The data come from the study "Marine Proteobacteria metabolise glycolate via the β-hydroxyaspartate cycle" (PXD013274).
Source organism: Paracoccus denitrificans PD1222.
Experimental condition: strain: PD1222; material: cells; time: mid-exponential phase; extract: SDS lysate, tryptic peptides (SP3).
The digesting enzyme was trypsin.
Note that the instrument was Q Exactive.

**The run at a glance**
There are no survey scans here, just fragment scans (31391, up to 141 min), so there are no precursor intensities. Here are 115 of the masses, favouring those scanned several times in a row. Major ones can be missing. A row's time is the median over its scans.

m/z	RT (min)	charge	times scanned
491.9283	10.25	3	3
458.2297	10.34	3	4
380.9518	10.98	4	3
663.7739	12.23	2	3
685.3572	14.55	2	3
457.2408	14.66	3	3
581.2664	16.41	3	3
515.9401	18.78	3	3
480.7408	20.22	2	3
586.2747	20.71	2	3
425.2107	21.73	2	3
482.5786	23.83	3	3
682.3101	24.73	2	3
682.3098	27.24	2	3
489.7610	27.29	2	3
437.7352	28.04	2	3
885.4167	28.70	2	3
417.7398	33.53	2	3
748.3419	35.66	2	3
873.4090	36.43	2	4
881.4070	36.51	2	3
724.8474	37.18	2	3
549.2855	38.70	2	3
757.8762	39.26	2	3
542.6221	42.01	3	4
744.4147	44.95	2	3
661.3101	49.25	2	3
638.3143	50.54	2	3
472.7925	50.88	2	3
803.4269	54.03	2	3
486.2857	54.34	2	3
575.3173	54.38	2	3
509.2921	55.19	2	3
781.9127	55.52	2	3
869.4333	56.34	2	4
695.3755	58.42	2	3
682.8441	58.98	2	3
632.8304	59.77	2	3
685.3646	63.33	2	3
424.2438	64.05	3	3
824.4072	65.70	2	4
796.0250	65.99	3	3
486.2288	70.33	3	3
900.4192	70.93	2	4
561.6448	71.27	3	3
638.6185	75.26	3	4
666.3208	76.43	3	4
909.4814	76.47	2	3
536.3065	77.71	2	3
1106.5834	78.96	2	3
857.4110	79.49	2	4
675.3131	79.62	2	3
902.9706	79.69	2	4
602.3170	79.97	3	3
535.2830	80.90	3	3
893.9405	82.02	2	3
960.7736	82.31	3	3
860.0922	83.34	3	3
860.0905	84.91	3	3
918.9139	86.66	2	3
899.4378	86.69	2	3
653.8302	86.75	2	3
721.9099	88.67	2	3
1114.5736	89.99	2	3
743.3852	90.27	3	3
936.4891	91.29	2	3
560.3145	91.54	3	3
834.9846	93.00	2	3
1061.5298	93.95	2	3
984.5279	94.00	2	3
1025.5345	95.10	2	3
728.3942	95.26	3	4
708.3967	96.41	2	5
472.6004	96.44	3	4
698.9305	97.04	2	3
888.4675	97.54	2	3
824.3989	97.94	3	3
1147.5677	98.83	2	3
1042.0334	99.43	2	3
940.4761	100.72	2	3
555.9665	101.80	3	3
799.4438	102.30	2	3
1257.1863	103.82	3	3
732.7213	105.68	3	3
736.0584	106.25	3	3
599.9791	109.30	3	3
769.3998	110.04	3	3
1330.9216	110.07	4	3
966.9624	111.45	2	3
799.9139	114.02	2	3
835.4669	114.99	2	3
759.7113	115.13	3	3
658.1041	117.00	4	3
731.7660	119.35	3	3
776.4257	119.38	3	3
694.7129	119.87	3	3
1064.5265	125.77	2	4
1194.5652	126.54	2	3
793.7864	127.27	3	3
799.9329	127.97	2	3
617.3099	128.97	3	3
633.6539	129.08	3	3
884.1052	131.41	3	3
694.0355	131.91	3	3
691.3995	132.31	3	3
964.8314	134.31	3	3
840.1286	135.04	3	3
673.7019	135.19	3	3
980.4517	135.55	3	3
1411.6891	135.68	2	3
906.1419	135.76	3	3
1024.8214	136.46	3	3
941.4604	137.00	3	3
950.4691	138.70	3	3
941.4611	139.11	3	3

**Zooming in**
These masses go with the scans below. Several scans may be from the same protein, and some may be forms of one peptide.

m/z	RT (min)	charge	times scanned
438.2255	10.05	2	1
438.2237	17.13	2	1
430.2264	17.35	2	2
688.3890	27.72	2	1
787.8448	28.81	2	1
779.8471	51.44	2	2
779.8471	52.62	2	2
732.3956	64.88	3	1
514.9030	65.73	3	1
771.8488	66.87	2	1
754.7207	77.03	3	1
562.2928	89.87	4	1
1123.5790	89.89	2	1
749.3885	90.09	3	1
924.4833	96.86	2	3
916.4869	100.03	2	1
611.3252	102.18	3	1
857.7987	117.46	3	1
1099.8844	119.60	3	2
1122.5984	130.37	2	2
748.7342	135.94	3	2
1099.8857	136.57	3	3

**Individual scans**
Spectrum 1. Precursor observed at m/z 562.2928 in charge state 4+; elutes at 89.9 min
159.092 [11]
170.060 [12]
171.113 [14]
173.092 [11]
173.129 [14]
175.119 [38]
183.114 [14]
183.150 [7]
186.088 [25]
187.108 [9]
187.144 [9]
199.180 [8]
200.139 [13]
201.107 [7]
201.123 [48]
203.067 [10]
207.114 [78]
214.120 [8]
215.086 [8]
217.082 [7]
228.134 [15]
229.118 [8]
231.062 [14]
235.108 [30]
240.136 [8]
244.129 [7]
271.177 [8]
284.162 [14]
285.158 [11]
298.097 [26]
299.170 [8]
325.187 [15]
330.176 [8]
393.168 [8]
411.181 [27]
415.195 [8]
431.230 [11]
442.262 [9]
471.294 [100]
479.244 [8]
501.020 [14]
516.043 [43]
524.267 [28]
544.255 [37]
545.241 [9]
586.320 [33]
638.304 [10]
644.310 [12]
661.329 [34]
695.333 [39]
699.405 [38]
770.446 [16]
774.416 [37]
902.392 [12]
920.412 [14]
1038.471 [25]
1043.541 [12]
Ions assigned: 471.294 -> y5, 586.320 -> y6, 699.405 -> y7, 770.446 -> y8, 1043.541 -> y11, 415.195 -> b4, 661.329 -> b6, 774.416 -> b7, 544.255 -> b5-H2O, 545.241 -> b5-NH3, 644.310 -> b6-NH3, 186.088 -> internal GGA, 228.134 -> internal LGG, 299.170 -> internal LGGA, 325.187 -> internal PAGV
Plausible peptides:
* GNDKFVILGGAMGDTALDPAGVK (prob. 90%)

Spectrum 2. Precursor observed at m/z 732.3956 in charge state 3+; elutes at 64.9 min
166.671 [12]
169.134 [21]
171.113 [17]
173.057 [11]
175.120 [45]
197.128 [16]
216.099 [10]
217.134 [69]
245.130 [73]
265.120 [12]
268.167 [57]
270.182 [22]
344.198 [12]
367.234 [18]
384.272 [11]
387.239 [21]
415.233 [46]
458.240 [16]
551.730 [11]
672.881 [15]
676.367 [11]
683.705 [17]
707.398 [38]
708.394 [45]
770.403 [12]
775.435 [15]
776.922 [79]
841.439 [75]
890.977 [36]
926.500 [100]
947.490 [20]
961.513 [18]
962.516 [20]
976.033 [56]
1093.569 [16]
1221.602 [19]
Ions assigned: 175.120 -> y1, 672.881 -> y12(2+), 708.394 -> y13(2+), 776.922 -> y14(2+), 841.439 -> y15(2+), 890.977 -> y16(2+), 926.500 -> y17(2+), 976.033 -> y18(2+), 245.130 -> b2, 344.198 -> b3, 415.233 -> b4, 707.398 -> y6-NH3, 217.134 -> a2, 387.239 -> a4, 169.134 -> internal PV-CO, 171.113 -> internal VA, 197.128 -> internal PV, 268.167 -> internal PVA, 270.182 -> internal VAV, 367.234 -> internal PVAV
Plausible peptides:
* FPVAVEHAFGTTTIPARPQR (prob. 90%)

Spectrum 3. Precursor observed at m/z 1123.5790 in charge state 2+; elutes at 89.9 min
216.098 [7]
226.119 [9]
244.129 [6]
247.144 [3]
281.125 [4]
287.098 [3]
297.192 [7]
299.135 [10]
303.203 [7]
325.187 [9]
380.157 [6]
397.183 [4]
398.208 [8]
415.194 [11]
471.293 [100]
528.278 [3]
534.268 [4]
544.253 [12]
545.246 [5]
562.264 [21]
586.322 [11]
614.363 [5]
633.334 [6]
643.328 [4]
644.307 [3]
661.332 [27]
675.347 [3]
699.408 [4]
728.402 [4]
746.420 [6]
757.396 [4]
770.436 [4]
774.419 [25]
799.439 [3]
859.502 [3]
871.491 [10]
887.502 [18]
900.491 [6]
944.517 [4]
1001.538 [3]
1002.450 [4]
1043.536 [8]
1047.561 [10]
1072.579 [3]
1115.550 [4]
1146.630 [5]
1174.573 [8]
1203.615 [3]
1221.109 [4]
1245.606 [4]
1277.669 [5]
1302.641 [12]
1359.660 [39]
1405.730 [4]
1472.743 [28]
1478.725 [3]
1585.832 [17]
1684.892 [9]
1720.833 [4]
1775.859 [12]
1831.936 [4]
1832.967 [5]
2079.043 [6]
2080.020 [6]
Same neutral mass as scan 1, in a different charge state and at about the same time. Recurring here: scan 1's b4, b6, b7, y5, y6, y7, y8 and y11.
Ions assigned: 303.203 -> y3, 471.293 -> y5, 586.322 -> y6, 699.408 -> y7, 770.436 -> y8, 871.491 -> y9, 1043.536 -> y11, 1174.573 -> y12, 1245.606 -> y13, 1302.641 -> y14, 1359.660 -> y15, 1472.743 -> y16, 1585.832 -> y17, 1684.892 -> y18, 287.098 -> b3, 415.194 -> b4, 562.264 -> b5, 661.332 -> b6, 774.419 -> b7, 887.502 -> b8, 944.517 -> b9, 1001.538 -> b10, 1072.579 -> b11, 1203.615 -> b12, 1775.859 -> b18, 397.183 -> b4-H2O, 544.253 -> b5-H2O, 643.328 -> b6-H2O, 644.307 -> b6-NH3, 757.396 -> b7-NH3, 528.278 -> b11-NH3(2+), 534.268 -> a5, 633.334 -> a6, 746.420 -> a7, 859.502 -> a8, 226.119 -> internal PAG, 244.129 -> internal DK, 247.144 -> internal FV, 325.187 -> internal PAGV
Plausible peptides:
* GNDKFVILGGAMGDTALDPAGVK (prob. 99%)

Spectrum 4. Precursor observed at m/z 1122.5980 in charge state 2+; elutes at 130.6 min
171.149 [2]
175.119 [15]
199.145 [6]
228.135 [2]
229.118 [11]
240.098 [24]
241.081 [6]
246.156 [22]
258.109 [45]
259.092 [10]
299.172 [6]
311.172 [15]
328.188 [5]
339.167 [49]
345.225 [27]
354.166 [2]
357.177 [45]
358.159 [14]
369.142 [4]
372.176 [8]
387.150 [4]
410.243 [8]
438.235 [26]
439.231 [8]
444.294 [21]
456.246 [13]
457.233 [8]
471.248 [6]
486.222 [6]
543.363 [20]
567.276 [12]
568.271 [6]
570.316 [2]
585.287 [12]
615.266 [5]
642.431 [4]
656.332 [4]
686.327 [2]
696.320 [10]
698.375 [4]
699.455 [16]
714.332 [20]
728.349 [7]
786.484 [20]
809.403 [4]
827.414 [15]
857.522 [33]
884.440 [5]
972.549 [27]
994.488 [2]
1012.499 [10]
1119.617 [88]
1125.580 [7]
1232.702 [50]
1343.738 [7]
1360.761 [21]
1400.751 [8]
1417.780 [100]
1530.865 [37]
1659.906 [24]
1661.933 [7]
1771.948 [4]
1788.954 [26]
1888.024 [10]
Ions assigned: 175.119 -> y1, 246.156 -> y2, 345.225 -> y3, 444.294 -> y4, 543.363 -> y5, 642.431 -> y6, 699.455 -> y7, 786.484 -> y8, 857.522 -> y9, 972.549 -> y10, 1119.617 -> y11, 1232.702 -> y12, 1360.761 -> y13, 1417.780 -> y14, 1530.865 -> y15, 1659.906 -> y16, 1788.954 -> y17, 1888.024 -> y18, 258.109 -> b2, 357.177 -> b3, 456.246 -> b4, 585.287 -> b5, 714.332 -> b6, 827.414 -> b7, 884.440 -> b8, 1012.499 -> b9, 1125.580 -> b10, 1343.738 -> y13-NH3, 1400.751 -> y14-NH3, 240.098 -> b2-H2O, 241.081 -> b2-NH3, 339.167 -> b3-H2O, 438.235 -> b4-H2O, 567.276 -> b5-H2O, 696.320 -> b6-H2O, 809.403 -> b7-H2O, 994.488 -> b9-H2O, 171.149 -> internal VV-CO, 199.145 -> internal VV, 228.135 -> internal QV, 229.118 -> internal VE, 259.092 -> internal EE, 299.172 -> internal LGQ, 328.188 -> internal VVE, 354.166 -> internal EEL-H2O, 358.159 -> internal VEE, 372.176 -> internal EEL, 457.233 -> internal VVEE, 471.248 -> internal VEEL
Plausible peptides:
* EQVVEELGQIFDASGVVVVAR (prob. 99%)

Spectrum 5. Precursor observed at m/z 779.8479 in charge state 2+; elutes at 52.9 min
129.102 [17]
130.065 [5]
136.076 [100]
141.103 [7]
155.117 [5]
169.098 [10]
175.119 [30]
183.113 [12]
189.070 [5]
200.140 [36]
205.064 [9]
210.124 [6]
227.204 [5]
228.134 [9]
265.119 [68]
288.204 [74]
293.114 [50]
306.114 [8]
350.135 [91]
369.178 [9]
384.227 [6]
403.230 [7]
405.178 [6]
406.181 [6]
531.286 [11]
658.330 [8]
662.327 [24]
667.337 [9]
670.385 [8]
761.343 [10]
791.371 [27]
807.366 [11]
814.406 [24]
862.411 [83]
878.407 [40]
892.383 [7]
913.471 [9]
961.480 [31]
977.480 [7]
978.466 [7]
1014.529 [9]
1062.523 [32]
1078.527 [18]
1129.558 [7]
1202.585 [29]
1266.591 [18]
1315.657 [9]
Ions assigned: 175.119 -> y1, 288.204 -> y2, 403.230 -> y3, 531.286 -> y4, 662.327 -> y5, 791.371 -> y6, 862.411 -> y7, 961.480 -> y8, 1062.523 -> y9, 1266.591 -> y11, 293.114 -> b2, 350.135 -> b3, 1202.585 -> y11-CH4SO, 265.119 -> a2, 205.064 -> internal GM[+15.9949], 306.114 -> internal GM[+15.9949]T, 405.178 -> internal GM[+15.9949]TV, 136.076 -> immonium Y
Plausible peptides:
* YEGM[+15.9949]TVAEMQDLR (prob. 99%)

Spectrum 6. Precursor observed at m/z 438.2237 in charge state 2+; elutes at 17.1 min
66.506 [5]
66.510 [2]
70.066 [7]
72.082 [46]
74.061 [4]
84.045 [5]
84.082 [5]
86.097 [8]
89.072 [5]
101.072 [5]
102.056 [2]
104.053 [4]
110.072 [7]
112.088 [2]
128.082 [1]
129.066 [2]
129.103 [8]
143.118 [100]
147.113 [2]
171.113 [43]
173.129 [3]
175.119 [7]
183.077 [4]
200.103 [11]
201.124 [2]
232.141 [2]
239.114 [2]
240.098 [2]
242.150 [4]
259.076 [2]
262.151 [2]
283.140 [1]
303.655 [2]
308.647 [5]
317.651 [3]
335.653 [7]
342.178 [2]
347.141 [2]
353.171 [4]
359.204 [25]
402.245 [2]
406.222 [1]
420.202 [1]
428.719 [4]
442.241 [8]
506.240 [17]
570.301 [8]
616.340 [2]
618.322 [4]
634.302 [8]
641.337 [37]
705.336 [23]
Ions assigned: 175.119 -> y1, 262.151 -> y2, 359.204 -> y3, 506.240 -> y4, 634.302 -> y5, 317.651 -> y5(2+), 705.336 -> y6, 353.171 -> y6(2+), 171.113 -> b2, 242.150 -> b3, 342.178 -> y3-NH3, 442.241 -> y4-CH4SO, 570.301 -> y5-CH4SO, 308.647 -> y5-H2O(2+), 641.337 -> y6-CH4SO, 143.118 -> a2, 406.222 -> p-CH4SO(2+), 200.103 -> internal AQ, 347.141 -> internal AQM[+15.9949], 70.066 -> immonium P, 72.082 -> immonium V, 84.045 -> immonium Q-NH3, 101.072 -> immonium Q, 104.053 -> immonium M, 112.088 -> immonium R-NH3
Plausible peptides:
* AVAQM[+15.9949]PSR (prob. 99%)

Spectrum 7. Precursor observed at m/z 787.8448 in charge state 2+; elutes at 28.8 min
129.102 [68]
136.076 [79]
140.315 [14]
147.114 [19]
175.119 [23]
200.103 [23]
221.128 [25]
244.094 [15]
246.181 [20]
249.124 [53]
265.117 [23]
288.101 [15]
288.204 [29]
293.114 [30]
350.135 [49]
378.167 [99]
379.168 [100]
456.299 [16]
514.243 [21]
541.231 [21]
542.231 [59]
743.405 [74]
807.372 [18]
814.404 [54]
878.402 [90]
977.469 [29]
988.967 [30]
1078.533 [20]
Against scan 5, this peptide measures about 15.99 Da heavier. Shared peaks include that scan's b2, b3, y1 and y2. Moved by the same mass: scan 5's y6 to 807.372, y7 to 878.402, y8 to 977.469, y9 to 1078.533.
Ions assigned: 175.119 -> y1, 288.204 -> y2, 807.372 -> y6, 878.402 -> y7, 977.469 -> y8, 1078.533 -> y9, 293.114 -> b2, 350.135 -> b3, 814.404 -> y7-CH4SO, 265.117 -> a2, 136.076 -> immonium Y
Plausible peptides:
* YEGM[+15.9949]TVAEM[+15.9949]QDLR (prob. 99%)

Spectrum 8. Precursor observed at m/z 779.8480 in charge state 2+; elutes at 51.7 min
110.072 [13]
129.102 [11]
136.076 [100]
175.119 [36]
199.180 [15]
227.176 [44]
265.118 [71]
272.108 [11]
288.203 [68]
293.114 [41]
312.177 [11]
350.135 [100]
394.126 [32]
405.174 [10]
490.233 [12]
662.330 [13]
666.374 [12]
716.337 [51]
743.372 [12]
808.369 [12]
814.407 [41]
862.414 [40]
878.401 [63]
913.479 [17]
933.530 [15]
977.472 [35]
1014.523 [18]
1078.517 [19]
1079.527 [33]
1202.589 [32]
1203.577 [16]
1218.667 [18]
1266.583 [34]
Same precursor as scan 5. A modification may sit on another residue here, which would move the fragments between the two sites. The peaks in common include that scan's b2, b3, y1, y2 and y11.
Ions assigned: 175.119 -> y1, 288.203 -> y2, 878.401 -> y7, 977.472 -> y8, 1078.517 -> y9, 1266.583 -> y11, 293.114 -> b2, 350.135 -> b3, 743.372 -> y6-CH4SO, 814.407 -> y7-CH4SO, 913.479 -> y8-CH4SO, 1014.523 -> y9-CH4SO, 1202.589 -> y11-CH4SO, 265.118 -> a2, 136.076 -> immonium Y
Plausible peptides:
* YEGMTVAEM[+15.9949]QDLR (prob. 99%)

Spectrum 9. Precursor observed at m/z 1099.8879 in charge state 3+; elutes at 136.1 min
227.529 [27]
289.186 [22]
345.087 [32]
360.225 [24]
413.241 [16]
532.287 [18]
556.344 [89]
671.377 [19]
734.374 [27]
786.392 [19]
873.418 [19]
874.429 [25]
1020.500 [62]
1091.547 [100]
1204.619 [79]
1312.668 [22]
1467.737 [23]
Ions assigned: 289.186 -> y3, 360.225 -> y4, 556.344 -> y6, 671.377 -> y7, 786.392 -> y8, 873.418 -> y9, 1020.500 -> y10, 1091.547 -> y11, 1204.619 -> y12, 413.241 -> b4, 1312.668 -> b13
Plausible peptides:
* IALDGKPC[+57.0215]ASIADYLTGM[+15.9949]TVLAFSDDPVAAAK (prob. 90%)

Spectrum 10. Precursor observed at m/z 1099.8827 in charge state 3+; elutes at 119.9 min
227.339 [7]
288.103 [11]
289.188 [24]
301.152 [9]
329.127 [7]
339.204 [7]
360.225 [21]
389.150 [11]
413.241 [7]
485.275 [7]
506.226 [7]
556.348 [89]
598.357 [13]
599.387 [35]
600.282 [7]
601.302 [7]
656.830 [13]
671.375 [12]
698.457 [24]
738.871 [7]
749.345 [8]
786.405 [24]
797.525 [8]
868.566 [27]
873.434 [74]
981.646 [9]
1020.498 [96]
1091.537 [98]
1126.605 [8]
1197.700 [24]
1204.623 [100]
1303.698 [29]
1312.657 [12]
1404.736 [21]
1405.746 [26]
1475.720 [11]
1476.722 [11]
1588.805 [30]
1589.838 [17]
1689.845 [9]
Same precursor as scan 9, but 16 min earlier. The peaks in common include scan 9's y4, y6, y7, y8, y9, y10, y11 and y12.
Ions assigned: 289.188 -> y3, 360.225 -> y4, 556.348 -> y6, 671.375 -> y7, 786.405 -> y8, 873.434 -> y9, 1020.498 -> y10, 1091.537 -> y11, 1204.623 -> y12, 1303.698 -> y13, 1404.736 -> y14, 413.241 -> b4, 598.357 -> b6, 1126.605 -> b11, 1312.657 -> b13, 656.830 -> b13(2+), 1475.720 -> b14, 1588.805 -> b15, 1689.845 -> b16, 339.204 -> b7-H2O(2+), 301.152 -> internal DGK, 329.127 -> internal PC[+57.0215]A, 600.282 -> internal PC[+57.0215]ASIA, 1405.746 -> y14 M+1, 1476.722 -> b14 M+1
Plausible peptides:
* IALDGKPC[+57.0215]ASIADYLTGM[+15.9949]TVLAFSDDPVAAAK (prob. 99%)

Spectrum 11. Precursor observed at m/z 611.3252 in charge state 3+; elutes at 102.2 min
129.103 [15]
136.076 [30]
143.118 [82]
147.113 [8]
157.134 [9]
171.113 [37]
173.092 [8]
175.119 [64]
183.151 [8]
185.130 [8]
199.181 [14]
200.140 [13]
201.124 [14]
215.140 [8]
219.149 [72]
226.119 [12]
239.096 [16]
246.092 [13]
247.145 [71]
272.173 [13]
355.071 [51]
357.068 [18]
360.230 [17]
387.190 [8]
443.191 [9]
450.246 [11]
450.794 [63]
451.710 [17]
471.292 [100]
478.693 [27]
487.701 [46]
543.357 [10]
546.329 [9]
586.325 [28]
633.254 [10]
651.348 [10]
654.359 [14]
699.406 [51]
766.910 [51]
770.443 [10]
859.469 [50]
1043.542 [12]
Against scan 1, this peptide measures about 414.19 Da lighter. Recurring here: that scan's y5, y6, y7, y8 and y11. Moved by the same mass: scan 1's b6 to 247.145 (b2 here), b7 to 360.230 (b3 here).
Ions assigned: 147.113 -> y1, 471.292 -> y5, 586.325 -> y6, 699.406 -> y7, 770.443 -> y8, 1043.542 -> y11, 247.145 -> b2, 360.230 -> b3, 129.103 -> y1-H2O, 219.149 -> a2, 226.119 -> internal PAG
Plausible peptides:
* FVILGGAMGDTALDPAGVK (prob. 90%)

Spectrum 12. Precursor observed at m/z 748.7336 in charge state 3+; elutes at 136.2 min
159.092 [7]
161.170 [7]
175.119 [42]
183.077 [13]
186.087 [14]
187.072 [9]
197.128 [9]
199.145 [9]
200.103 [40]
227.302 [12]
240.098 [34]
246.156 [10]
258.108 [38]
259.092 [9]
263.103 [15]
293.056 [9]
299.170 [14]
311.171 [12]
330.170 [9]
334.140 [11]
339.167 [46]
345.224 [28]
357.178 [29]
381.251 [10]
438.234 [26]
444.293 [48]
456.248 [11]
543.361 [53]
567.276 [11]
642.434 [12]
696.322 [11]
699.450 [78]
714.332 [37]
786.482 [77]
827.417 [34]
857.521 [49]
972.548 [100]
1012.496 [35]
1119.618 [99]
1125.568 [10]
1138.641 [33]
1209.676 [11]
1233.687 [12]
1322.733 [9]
The same neutral mass as scan 4, in a different charge state, but 6 min later. Shared peaks include that scan's y4, y5, y6, y7, y8, y9, y10 and y11.
Ions assigned: 175.119 -> y1, 246.156 -> y2, 345.224 -> y3, 444.293 -> y4, 543.361 -> y5, 642.434 -> y6, 699.450 -> y7, 786.482 -> y8, 857.521 -> y9, 972.548 -> y10, 1119.618 -> y11, 258.108 -> b2, 357.178 -> b3, 456.248 -> b4, 714.332 -> b6, 827.417 -> b7, 1012.496 -> b9, 1125.568 -> b10, 240.098 -> b2-H2O, 339.167 -> b3-H2O, 438.234 -> b4-H2O, 567.276 -> b5-H2O, 696.322 -> b6-H2O, 186.087 -> internal GQ, 187.072 -> internal DA, 199.145 -> internal VV, 259.092 -> internal EE, 263.103 -> internal FD, 299.170 -> internal LGQ, 334.140 -> internal FDA
Plausible peptides:
* EQVVEELGQIFDASGVVVVAR (prob. 99%)

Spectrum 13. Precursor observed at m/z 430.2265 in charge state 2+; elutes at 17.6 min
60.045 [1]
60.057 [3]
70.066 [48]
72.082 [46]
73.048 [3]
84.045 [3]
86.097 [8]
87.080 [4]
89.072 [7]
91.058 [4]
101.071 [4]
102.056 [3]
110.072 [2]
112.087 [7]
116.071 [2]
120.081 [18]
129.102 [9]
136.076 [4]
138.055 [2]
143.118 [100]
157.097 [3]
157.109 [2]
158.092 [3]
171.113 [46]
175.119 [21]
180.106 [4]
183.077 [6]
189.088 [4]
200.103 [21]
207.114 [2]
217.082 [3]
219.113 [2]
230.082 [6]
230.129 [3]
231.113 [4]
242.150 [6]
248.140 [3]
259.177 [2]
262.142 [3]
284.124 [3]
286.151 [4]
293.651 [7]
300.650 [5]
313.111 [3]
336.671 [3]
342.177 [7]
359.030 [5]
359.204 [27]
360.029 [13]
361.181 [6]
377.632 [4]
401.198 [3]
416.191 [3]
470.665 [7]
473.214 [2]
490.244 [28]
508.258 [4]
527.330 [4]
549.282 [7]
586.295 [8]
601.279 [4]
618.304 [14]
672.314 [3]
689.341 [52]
Compared with scan 6, the neutral mass is about 15.99 Da lighter. Recurring here: that scan's b2, b3, y1 and y3. Moved by the same mass: that scan's y4 to 490.244, y5 to 618.304, y6 to 689.341.
Ions assigned: 175.119 -> y1, 359.204 -> y3, 490.244 -> y4, 618.304 -> y5, 689.341 -> y6, 171.113 -> b2, 242.150 -> b3, 157.109 -> y1-H2O, 158.092 -> y1-NH3, 342.177 -> y3-NH3, 473.214 -> y4-NH3, 601.279 -> y5-NH3, 300.650 -> y5-H2O(2+), 672.314 -> y6-NH3, 143.118 -> a2, 200.103 -> internal AQ, 60.045 -> immonium S, 70.066 -> immonium P, 72.082 -> immonium V, 84.045 -> immonium Q-NH3, 101.071 -> immonium Q, 112.087 -> immonium R-NH3
Plausible peptides:
* AVAQMPSR (prob. 99%)

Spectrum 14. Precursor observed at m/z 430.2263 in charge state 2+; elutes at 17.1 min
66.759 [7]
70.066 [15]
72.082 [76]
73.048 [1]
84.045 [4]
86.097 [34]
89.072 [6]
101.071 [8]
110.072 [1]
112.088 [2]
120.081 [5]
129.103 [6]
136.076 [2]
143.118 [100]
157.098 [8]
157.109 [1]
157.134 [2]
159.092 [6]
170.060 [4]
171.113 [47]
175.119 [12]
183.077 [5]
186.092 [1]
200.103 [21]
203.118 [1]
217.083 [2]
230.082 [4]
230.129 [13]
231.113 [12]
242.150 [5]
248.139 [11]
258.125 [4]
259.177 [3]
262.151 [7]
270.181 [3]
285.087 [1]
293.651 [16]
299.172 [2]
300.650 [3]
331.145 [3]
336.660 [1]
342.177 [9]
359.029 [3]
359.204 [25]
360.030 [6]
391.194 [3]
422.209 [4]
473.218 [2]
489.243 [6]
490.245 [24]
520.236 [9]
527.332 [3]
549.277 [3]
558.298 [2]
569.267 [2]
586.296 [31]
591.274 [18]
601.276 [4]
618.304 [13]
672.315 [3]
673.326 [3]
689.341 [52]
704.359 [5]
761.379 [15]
Same precursor as scan 13. Shared peaks include scan 13's b2, b3, y1, y3, y4, y5 and y6.
Ions assigned: 175.119 -> y1, 262.151 -> y2, 359.204 -> y3, 490.245 -> y4, 618.304 -> y5, 689.341 -> y6, 171.113 -> b2, 242.150 -> b3, 157.109 -> y1-H2O, 342.177 -> y3-NH3, 473.218 -> y4-NH3, 601.276 -> y5-NH3, 300.650 -> y5-H2O(2+), 672.315 -> y6-NH3, 336.660 -> y6-NH3(2+), 143.118 -> a2, 200.103 -> internal AQ, 299.172 -> internal VAQ, 331.145 -> internal AQM, 70.066 -> immonium P, 72.082 -> immonium V, 84.045 -> immonium Q-NH3, 101.071 -> immonium Q, 112.088 -> immonium R-NH3
Plausible peptides:
* AVAQMPSR (prob. 99%)

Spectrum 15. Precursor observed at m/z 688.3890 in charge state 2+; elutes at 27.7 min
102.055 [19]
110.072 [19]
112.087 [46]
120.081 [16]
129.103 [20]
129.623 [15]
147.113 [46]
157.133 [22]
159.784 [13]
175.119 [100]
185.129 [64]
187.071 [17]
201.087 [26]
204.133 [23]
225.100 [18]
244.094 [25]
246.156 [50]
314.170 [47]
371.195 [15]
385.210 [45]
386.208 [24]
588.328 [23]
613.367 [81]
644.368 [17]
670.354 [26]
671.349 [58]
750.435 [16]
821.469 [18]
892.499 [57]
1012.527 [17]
Ions assigned: 147.113 -> y1, 204.133 -> y2, 613.367 -> y6, 750.435 -> y7, 821.469 -> y8, 892.499 -> y9, 185.129 -> b2, 314.170 -> b3, 385.210 -> b4, 129.103 -> y1-H2O, 157.133 -> a2, 201.087 -> internal AE, 371.195 -> internal AEAV, 102.055 -> immonium E, 110.072 -> immonium H
Plausible peptides:
* IAEAVAAHPQLAGK (prob. 99%)

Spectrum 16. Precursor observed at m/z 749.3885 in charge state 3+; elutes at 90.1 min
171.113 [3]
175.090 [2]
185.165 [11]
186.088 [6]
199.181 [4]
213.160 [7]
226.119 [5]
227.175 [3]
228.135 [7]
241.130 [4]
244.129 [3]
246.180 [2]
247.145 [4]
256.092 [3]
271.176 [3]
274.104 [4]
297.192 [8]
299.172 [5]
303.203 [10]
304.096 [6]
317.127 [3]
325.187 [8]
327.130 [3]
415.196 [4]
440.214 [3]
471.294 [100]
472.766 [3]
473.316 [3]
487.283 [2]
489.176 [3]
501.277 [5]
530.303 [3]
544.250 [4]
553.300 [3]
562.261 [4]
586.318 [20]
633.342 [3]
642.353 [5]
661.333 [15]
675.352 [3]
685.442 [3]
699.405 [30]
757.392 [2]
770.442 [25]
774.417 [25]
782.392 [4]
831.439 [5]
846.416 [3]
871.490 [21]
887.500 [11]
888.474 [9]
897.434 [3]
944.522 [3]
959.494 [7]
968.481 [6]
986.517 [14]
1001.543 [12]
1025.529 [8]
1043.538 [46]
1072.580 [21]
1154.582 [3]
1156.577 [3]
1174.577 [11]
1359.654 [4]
Same neutral mass as scan 3, at another charge and at about the same time. Shared peaks include scan 3's y5, y6, y7, y8, y9, y11, y12 and y15.
Ions assigned: 246.180 -> y2, 303.203 -> y3, 471.294 -> y5, 586.318 -> y6, 699.405 -> y7, 770.442 -> y8, 871.490 -> y9, 986.517 -> y10, 1043.538 -> y11, 1174.577 -> y12, 1359.654 -> y15, 415.196 -> b4, 562.261 -> b5, 661.333 -> b6, 774.417 -> b7, 887.500 -> b8, 944.522 -> b9, 472.766 -> b9(2+), 1001.543 -> b10, 501.277 -> b10(2+), 1072.580 -> b11, 1025.529 -> y11-H2O, 1156.577 -> y12-H2O, 544.250 -> b5-H2O, 757.392 -> b7-NH3, 171.113 -> internal LG, 185.165 -> internal VI-CO, 186.088 -> internal GGA, 199.181 -> internal IL-CO, 213.160 -> internal VI, 226.119 -> internal PAG, 227.175 -> internal IL, 228.135 -> internal LGG, 244.129 -> internal DK, 247.145 -> internal FV, 256.092 -> internal GDT-H2O, 274.104 -> internal GDT, 299.172 -> internal LGGA, 304.096 -> internal MGD, 317.127 -> internal GGAM, 325.187 -> internal PAGV, 473.316 -> internal FVIL
Plausible peptides:
* GNDKFVILGGAMGDTALDPAGVK (prob. 99%)

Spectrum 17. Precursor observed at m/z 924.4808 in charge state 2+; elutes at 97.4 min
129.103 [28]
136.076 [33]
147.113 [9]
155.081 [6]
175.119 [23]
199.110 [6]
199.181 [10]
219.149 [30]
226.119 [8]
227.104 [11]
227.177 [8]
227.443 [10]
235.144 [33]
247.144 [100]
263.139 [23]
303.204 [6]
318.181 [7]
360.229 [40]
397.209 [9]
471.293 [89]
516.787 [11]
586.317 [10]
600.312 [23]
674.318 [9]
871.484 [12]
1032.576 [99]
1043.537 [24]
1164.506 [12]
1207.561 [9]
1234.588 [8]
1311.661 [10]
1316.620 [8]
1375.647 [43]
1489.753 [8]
Compared with scan 11, this peptide measures about 15.99 Da heavier. Shared peaks include that scan's b2, b3, y1, y5, y6 and y11.
Ions assigned: 147.113 -> y1, 303.204 -> y3, 471.293 -> y5, 586.317 -> y6, 871.484 -> y9, 1043.537 -> y11, 1375.647 -> y15, 247.144 -> b2, 360.229 -> b3, 129.103 -> y1-H2O, 1311.661 -> y15-CH4SO, 219.149 -> a2, 199.181 -> internal IL-CO, 226.119 -> internal PAG, 227.177 -> internal IL, 397.209 -> internal ALDP
Plausible peptides:
* FVILGGAM[+15.9949]GDTALDPAGVK (prob. 99%)

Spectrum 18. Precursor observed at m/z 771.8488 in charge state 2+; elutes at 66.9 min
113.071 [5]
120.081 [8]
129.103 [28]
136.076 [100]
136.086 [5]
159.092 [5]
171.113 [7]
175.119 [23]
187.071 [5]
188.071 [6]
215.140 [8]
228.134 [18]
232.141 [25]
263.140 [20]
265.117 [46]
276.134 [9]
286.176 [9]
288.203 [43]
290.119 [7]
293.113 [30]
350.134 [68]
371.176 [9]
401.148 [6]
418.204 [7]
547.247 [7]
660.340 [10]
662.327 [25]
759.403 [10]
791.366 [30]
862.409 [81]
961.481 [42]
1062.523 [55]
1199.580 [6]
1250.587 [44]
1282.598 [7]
Relative to scan 5, this peptide measures about 16.00 Da lighter. Shared peaks include scan 5's b3, y1, y2, y5, y6, y7, y8 and y9. Moved by the same mass: that scan's y11 to 1250.587.
Ions assigned: 175.119 -> y1, 288.203 -> y2, 662.327 -> y5, 791.366 -> y6, 862.409 -> y7, 961.481 -> y8, 1062.523 -> y9, 1250.587 -> y11, 293.113 -> b2, 350.134 -> b3, 265.117 -> a2, 171.113 -> internal VA, 187.071 -> internal EG, 290.119 -> internal GMT, 136.076 -> immonium Y
Plausible peptides:
* YEGMTVAEMQDLR (prob. 99%)

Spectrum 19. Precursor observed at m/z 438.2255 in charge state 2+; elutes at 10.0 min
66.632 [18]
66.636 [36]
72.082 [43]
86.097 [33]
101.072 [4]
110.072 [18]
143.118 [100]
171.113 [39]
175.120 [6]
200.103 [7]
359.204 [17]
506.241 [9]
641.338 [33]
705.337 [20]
Same precursor as scan 6, but 7 min earlier. The peaks in common include that scan's b2, y1, y3, y4 and y6.
Ions assigned: 175.120 -> y1, 359.204 -> y3, 506.241 -> y4, 705.337 -> y6, 171.113 -> b2, 641.338 -> y6-CH4SO, 143.118 -> a2, 200.103 -> internal AQ, 72.082 -> immonium V, 101.072 -> immonium Q
Plausible peptides:
* AVAQM[+15.9949]PSR (prob. 99%)

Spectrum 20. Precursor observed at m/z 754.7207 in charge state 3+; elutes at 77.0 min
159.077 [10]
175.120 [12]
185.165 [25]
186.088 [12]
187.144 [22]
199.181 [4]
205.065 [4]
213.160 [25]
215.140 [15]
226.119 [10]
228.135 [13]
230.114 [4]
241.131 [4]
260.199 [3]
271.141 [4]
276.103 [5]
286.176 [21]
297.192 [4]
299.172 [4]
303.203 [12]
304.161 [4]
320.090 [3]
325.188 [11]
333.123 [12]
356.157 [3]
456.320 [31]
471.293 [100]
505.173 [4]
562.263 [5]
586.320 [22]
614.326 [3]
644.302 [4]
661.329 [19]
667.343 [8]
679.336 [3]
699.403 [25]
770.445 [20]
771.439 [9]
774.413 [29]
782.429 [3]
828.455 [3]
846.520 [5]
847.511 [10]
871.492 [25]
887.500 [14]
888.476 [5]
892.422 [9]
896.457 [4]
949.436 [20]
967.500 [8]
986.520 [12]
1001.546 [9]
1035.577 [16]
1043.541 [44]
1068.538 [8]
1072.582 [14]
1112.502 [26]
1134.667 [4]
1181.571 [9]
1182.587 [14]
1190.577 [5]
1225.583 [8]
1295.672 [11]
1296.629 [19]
Relative to scan 16, this peptide measures about 16.00 Da heavier. Recurring here: scan 16's y3, y5, y6, y7, y8, y9, y10 and y11. Shifted by that mass: scan 16's y12 to 1190.577.
Ions assigned: 303.203 -> y3, 471.293 -> y5, 586.320 -> y6, 699.403 -> y7, 770.445 -> y8, 871.492 -> y9, 986.520 -> y10, 1043.541 -> y11, 1190.577 -> y12, 562.263 -> b5, 661.329 -> b6, 774.413 -> b7, 887.500 -> b8, 1001.546 -> b10, 1072.582 -> b11, 286.176 -> y3-NH3, 644.302 -> b6-NH3, 185.165 -> internal VI-CO, 186.088 -> internal GGA, 205.065 -> internal M[+15.9949]G, 213.160 -> internal VI, 226.119 -> internal PAG, 228.135 -> internal LGG, 276.103 -> internal GAM[+15.9949], 299.172 -> internal LGGA, 320.090 -> internal M[+15.9949]GD, 325.188 -> internal PAGV, 333.123 -> internal GGAM[+15.9949]
Plausible peptides:
* GNDKFVILGGAM[+15.9949]GDTALDPAGVK (prob. 99%)

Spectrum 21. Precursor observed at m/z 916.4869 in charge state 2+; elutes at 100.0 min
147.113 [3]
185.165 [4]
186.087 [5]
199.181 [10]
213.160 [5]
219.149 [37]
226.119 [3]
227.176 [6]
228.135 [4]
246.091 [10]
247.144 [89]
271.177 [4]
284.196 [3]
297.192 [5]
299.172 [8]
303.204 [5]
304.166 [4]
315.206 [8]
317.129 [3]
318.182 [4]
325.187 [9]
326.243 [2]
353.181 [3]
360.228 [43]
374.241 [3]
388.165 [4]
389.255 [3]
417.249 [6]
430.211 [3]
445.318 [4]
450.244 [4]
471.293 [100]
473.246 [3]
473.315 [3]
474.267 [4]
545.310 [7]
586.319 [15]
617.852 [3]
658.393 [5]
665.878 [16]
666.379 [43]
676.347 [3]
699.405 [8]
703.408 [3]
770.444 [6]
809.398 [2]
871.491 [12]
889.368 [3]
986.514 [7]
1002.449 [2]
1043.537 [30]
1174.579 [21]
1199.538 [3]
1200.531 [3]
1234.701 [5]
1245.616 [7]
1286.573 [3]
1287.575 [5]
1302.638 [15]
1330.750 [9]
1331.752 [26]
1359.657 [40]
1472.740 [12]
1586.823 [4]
Same neutral mass as scan 11, in a different charge state, but 2 min earlier. Shared peaks include scan 11's b2, b3, y1, y5, y6, y7, y8 and y11.
Ions assigned: 147.113 -> y1, 303.204 -> y3, 374.241 -> y4, 471.293 -> y5, 586.319 -> y6, 699.405 -> y7, 770.444 -> y8, 871.491 -> y9, 986.514 -> y10, 1043.537 -> y11, 1174.579 -> y12, 1245.616 -> y13, 1302.638 -> y14, 1359.657 -> y15, 1472.740 -> y16, 247.144 -> b2, 360.228 -> b3, 473.315 -> b4, 658.393 -> b7, 219.149 -> a2, 445.318 -> a4, 185.165 -> internal VI-CO, 186.087 -> internal GGA, 199.181 -> internal IL-CO, 213.160 -> internal VI, 226.119 -> internal PAG, 227.176 -> internal IL, 228.135 -> internal LGG, 284.196 -> internal ILG, 299.172 -> internal LGGA, 317.129 -> internal GGAM, 325.187 -> internal PAGV, 326.243 -> internal VIL
Plausible peptides:
* FVILGGAMGDTALDPAGVK (prob. 99%)

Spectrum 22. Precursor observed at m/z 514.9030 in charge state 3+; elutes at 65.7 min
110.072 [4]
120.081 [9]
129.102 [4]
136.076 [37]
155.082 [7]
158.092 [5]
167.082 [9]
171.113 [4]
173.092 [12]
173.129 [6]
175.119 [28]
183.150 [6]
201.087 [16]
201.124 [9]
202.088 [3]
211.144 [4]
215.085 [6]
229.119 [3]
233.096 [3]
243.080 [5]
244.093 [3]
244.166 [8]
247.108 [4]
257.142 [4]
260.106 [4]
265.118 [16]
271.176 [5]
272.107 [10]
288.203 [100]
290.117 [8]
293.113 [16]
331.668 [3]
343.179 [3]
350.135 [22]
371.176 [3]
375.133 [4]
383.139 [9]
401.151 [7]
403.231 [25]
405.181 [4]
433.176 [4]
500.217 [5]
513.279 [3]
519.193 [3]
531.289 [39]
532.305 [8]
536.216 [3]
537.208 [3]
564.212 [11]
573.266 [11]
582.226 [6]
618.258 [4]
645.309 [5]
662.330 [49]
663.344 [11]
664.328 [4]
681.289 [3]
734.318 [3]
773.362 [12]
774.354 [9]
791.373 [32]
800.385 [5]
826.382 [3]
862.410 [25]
The same neutral mass as scan 18, at another charge. Shared peaks include scan 18's b2, b3, y1, y2, y5, y6 and y7.
Ions assigned: 175.119 -> y1, 288.203 -> y2, 403.231 -> y3, 531.289 -> y4, 662.330 -> y5, 331.668 -> y5(2+), 791.373 -> y6, 862.410 -> y7, 293.113 -> b2, 350.135 -> b3, 582.226 -> b5, 681.289 -> b6, 158.092 -> y1-NH3, 271.176 -> y2-NH3, 513.279 -> y4-H2O, 257.142 -> y4-H2O(2+), 645.309 -> y5-NH3, 773.362 -> y6-H2O, 564.212 -> b5-H2O, 734.318 -> b7-H2O, 265.118 -> a2, 171.113 -> internal VA, 173.092 -> internal AE-CO, 173.129 -> internal TV-CO, 201.087 -> internal AE, 201.124 -> internal TV, 215.085 -> internal MT-H2O, 229.119 -> internal DL, 233.096 -> internal MT, 244.093 -> internal QD, 260.106 -> internal MQ, 272.107 -> internal GMT-H2O, 290.117 -> internal GMT, 375.133 -> internal MQD, 136.076 -> immonium Y, 202.088 -> internal AE M+1
Plausible peptides:
* YEGMTVAEMQDLR (prob. 99%)

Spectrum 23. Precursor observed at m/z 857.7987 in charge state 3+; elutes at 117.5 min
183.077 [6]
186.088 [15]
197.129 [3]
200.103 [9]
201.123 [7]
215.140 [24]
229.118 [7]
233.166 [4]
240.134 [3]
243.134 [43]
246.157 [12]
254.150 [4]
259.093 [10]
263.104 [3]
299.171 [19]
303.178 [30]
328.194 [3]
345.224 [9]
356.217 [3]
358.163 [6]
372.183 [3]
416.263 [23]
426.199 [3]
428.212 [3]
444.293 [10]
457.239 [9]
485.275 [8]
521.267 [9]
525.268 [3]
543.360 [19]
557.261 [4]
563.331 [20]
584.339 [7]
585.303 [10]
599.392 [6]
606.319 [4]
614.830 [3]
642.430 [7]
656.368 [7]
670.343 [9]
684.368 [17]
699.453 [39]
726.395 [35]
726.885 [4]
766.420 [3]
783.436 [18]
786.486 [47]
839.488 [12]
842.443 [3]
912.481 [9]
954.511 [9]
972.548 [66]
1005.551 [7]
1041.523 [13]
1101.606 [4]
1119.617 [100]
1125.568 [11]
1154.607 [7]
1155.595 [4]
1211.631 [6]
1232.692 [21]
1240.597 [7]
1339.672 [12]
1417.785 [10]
Compared with scan 4, this peptide measures about 327.19 Da heavier. Recurring here: that scan's y5, y6, y7, y8, y10, y11, y12 and y14. Moved by the same mass: scan 4's b2 to 585.303 (b5 here), b3 to 684.368 (b6 here), b4 to 783.436 (b7 here), b5 to 912.481 (b8 here), b6 to 1041.523 (b9 here).
Ions assigned: 246.157 -> y2, 345.224 -> y3, 444.293 -> y4, 543.360 -> y5, 642.430 -> y6, 699.453 -> y7, 786.486 -> y8, 972.548 -> y10, 1119.617 -> y11, 1232.692 -> y12, 1417.785 -> y14, 200.103 -> b2, 328.194 -> b3, 457.239 -> b4, 585.303 -> b5, 684.368 -> b6, 783.436 -> b7, 912.481 -> b8, 1041.523 -> b9, 521.267 -> b9(2+), 1154.607 -> b10, 1211.631 -> b11, 606.319 -> b11(2+), 1339.672 -> b12, 670.343 -> b12(2+), 726.885 -> b13(2+), 1101.606 -> y11-H2O, 183.077 -> b2-NH3, 766.420 -> b7-NH3, 186.088 -> internal GQ, 201.123 -> internal VE-CO, 215.140 -> internal EL-CO, 229.118 -> internal VE, 243.134 -> internal EL, 259.093 -> internal EE, 263.104 -> internal FD, 299.171 -> internal LGQ, 358.163 -> internal VEE, 428.212 -> internal ELGQ, 485.275 -> internal KEQV
Plausible peptides:
* AQKEQVVEELGQIFDASGVVVVAR (prob. 99%)

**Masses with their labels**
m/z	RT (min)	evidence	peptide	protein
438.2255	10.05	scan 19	AVAQM[+15.9949]PSR	rplJ
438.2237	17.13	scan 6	AVAQM[+15.9949]PSR	rplJ
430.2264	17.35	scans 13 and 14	AVAQMPSR	rplJ
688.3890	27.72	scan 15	IAEAVAAHPQLAGK	Periplasmic binding protein (A1B7U8)
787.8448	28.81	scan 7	YEGM[+15.9949]TVAEM[+15.9949]QDLR	rplJ
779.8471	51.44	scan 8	YEGMTVAEM[+15.9949]QDLR	rplJ
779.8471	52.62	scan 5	YEGM[+15.9949]TVAEMQDLR	rplJ
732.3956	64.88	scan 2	FPVAVEHAFGTTTIPARPQR	Periplasmic binding protein (A1B7U8)
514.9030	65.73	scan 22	YEGMTVAEMQDLR	rplJ
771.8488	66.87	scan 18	YEGMTVAEMQDLR	rplJ
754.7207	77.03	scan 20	GNDKFVILGGAM[+15.9949]GDTALDPAGVK	rplJ
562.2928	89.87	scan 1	GNDKFVILGGAMGDTALDPAGVK	rplJ
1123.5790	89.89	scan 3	GNDKFVILGGAMGDTALDPAGVK	rplJ
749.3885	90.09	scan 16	GNDKFVILGGAMGDTALDPAGVK	rplJ
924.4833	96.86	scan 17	FVILGGAM[+15.9949]GDTALDPAGVK	rplJ
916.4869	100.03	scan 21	FVILGGAMGDTALDPAGVK	rplJ
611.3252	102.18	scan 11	FVILGGAMGDTALDPAGVK	rplJ
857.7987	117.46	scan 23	AQKEQVVEELGQIFDASGVVVVAR	rplJ
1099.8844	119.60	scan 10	IALDGKPC[+57.0215]ASIADYLTGM[+15.9949]TVLAFSDDPVAAAK	rplJ
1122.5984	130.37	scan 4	EQVVEELGQIFDASGVVVVAR	rplJ
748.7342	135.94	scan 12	EQVVEELGQIFDASGVVVVAR	rplJ
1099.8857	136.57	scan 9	IALDGKPC[+57.0215]ASIADYLTGM[+15.9949]TVLAFSDDPVAAAK	rplJ

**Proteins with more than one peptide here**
- Scans 1, 3, 4, 5, 6, 7, 8, 9, 10, 11, 12, 13, 14, 16, 17, 18, 19, 20, 21, 22 and 23: 7 peptides of Large ribosomal subunit protein uL10 (rplJ, A1B013). These scans cover residues 4-40, 60-91 and 99-129 of its 171 residues.
- Scans 2 and 15: 2 peptides of Periplasmic binding protein (Pden_3522, A1B7U8). These scans cover residues 33-52 and 186-199 of its 333 residues.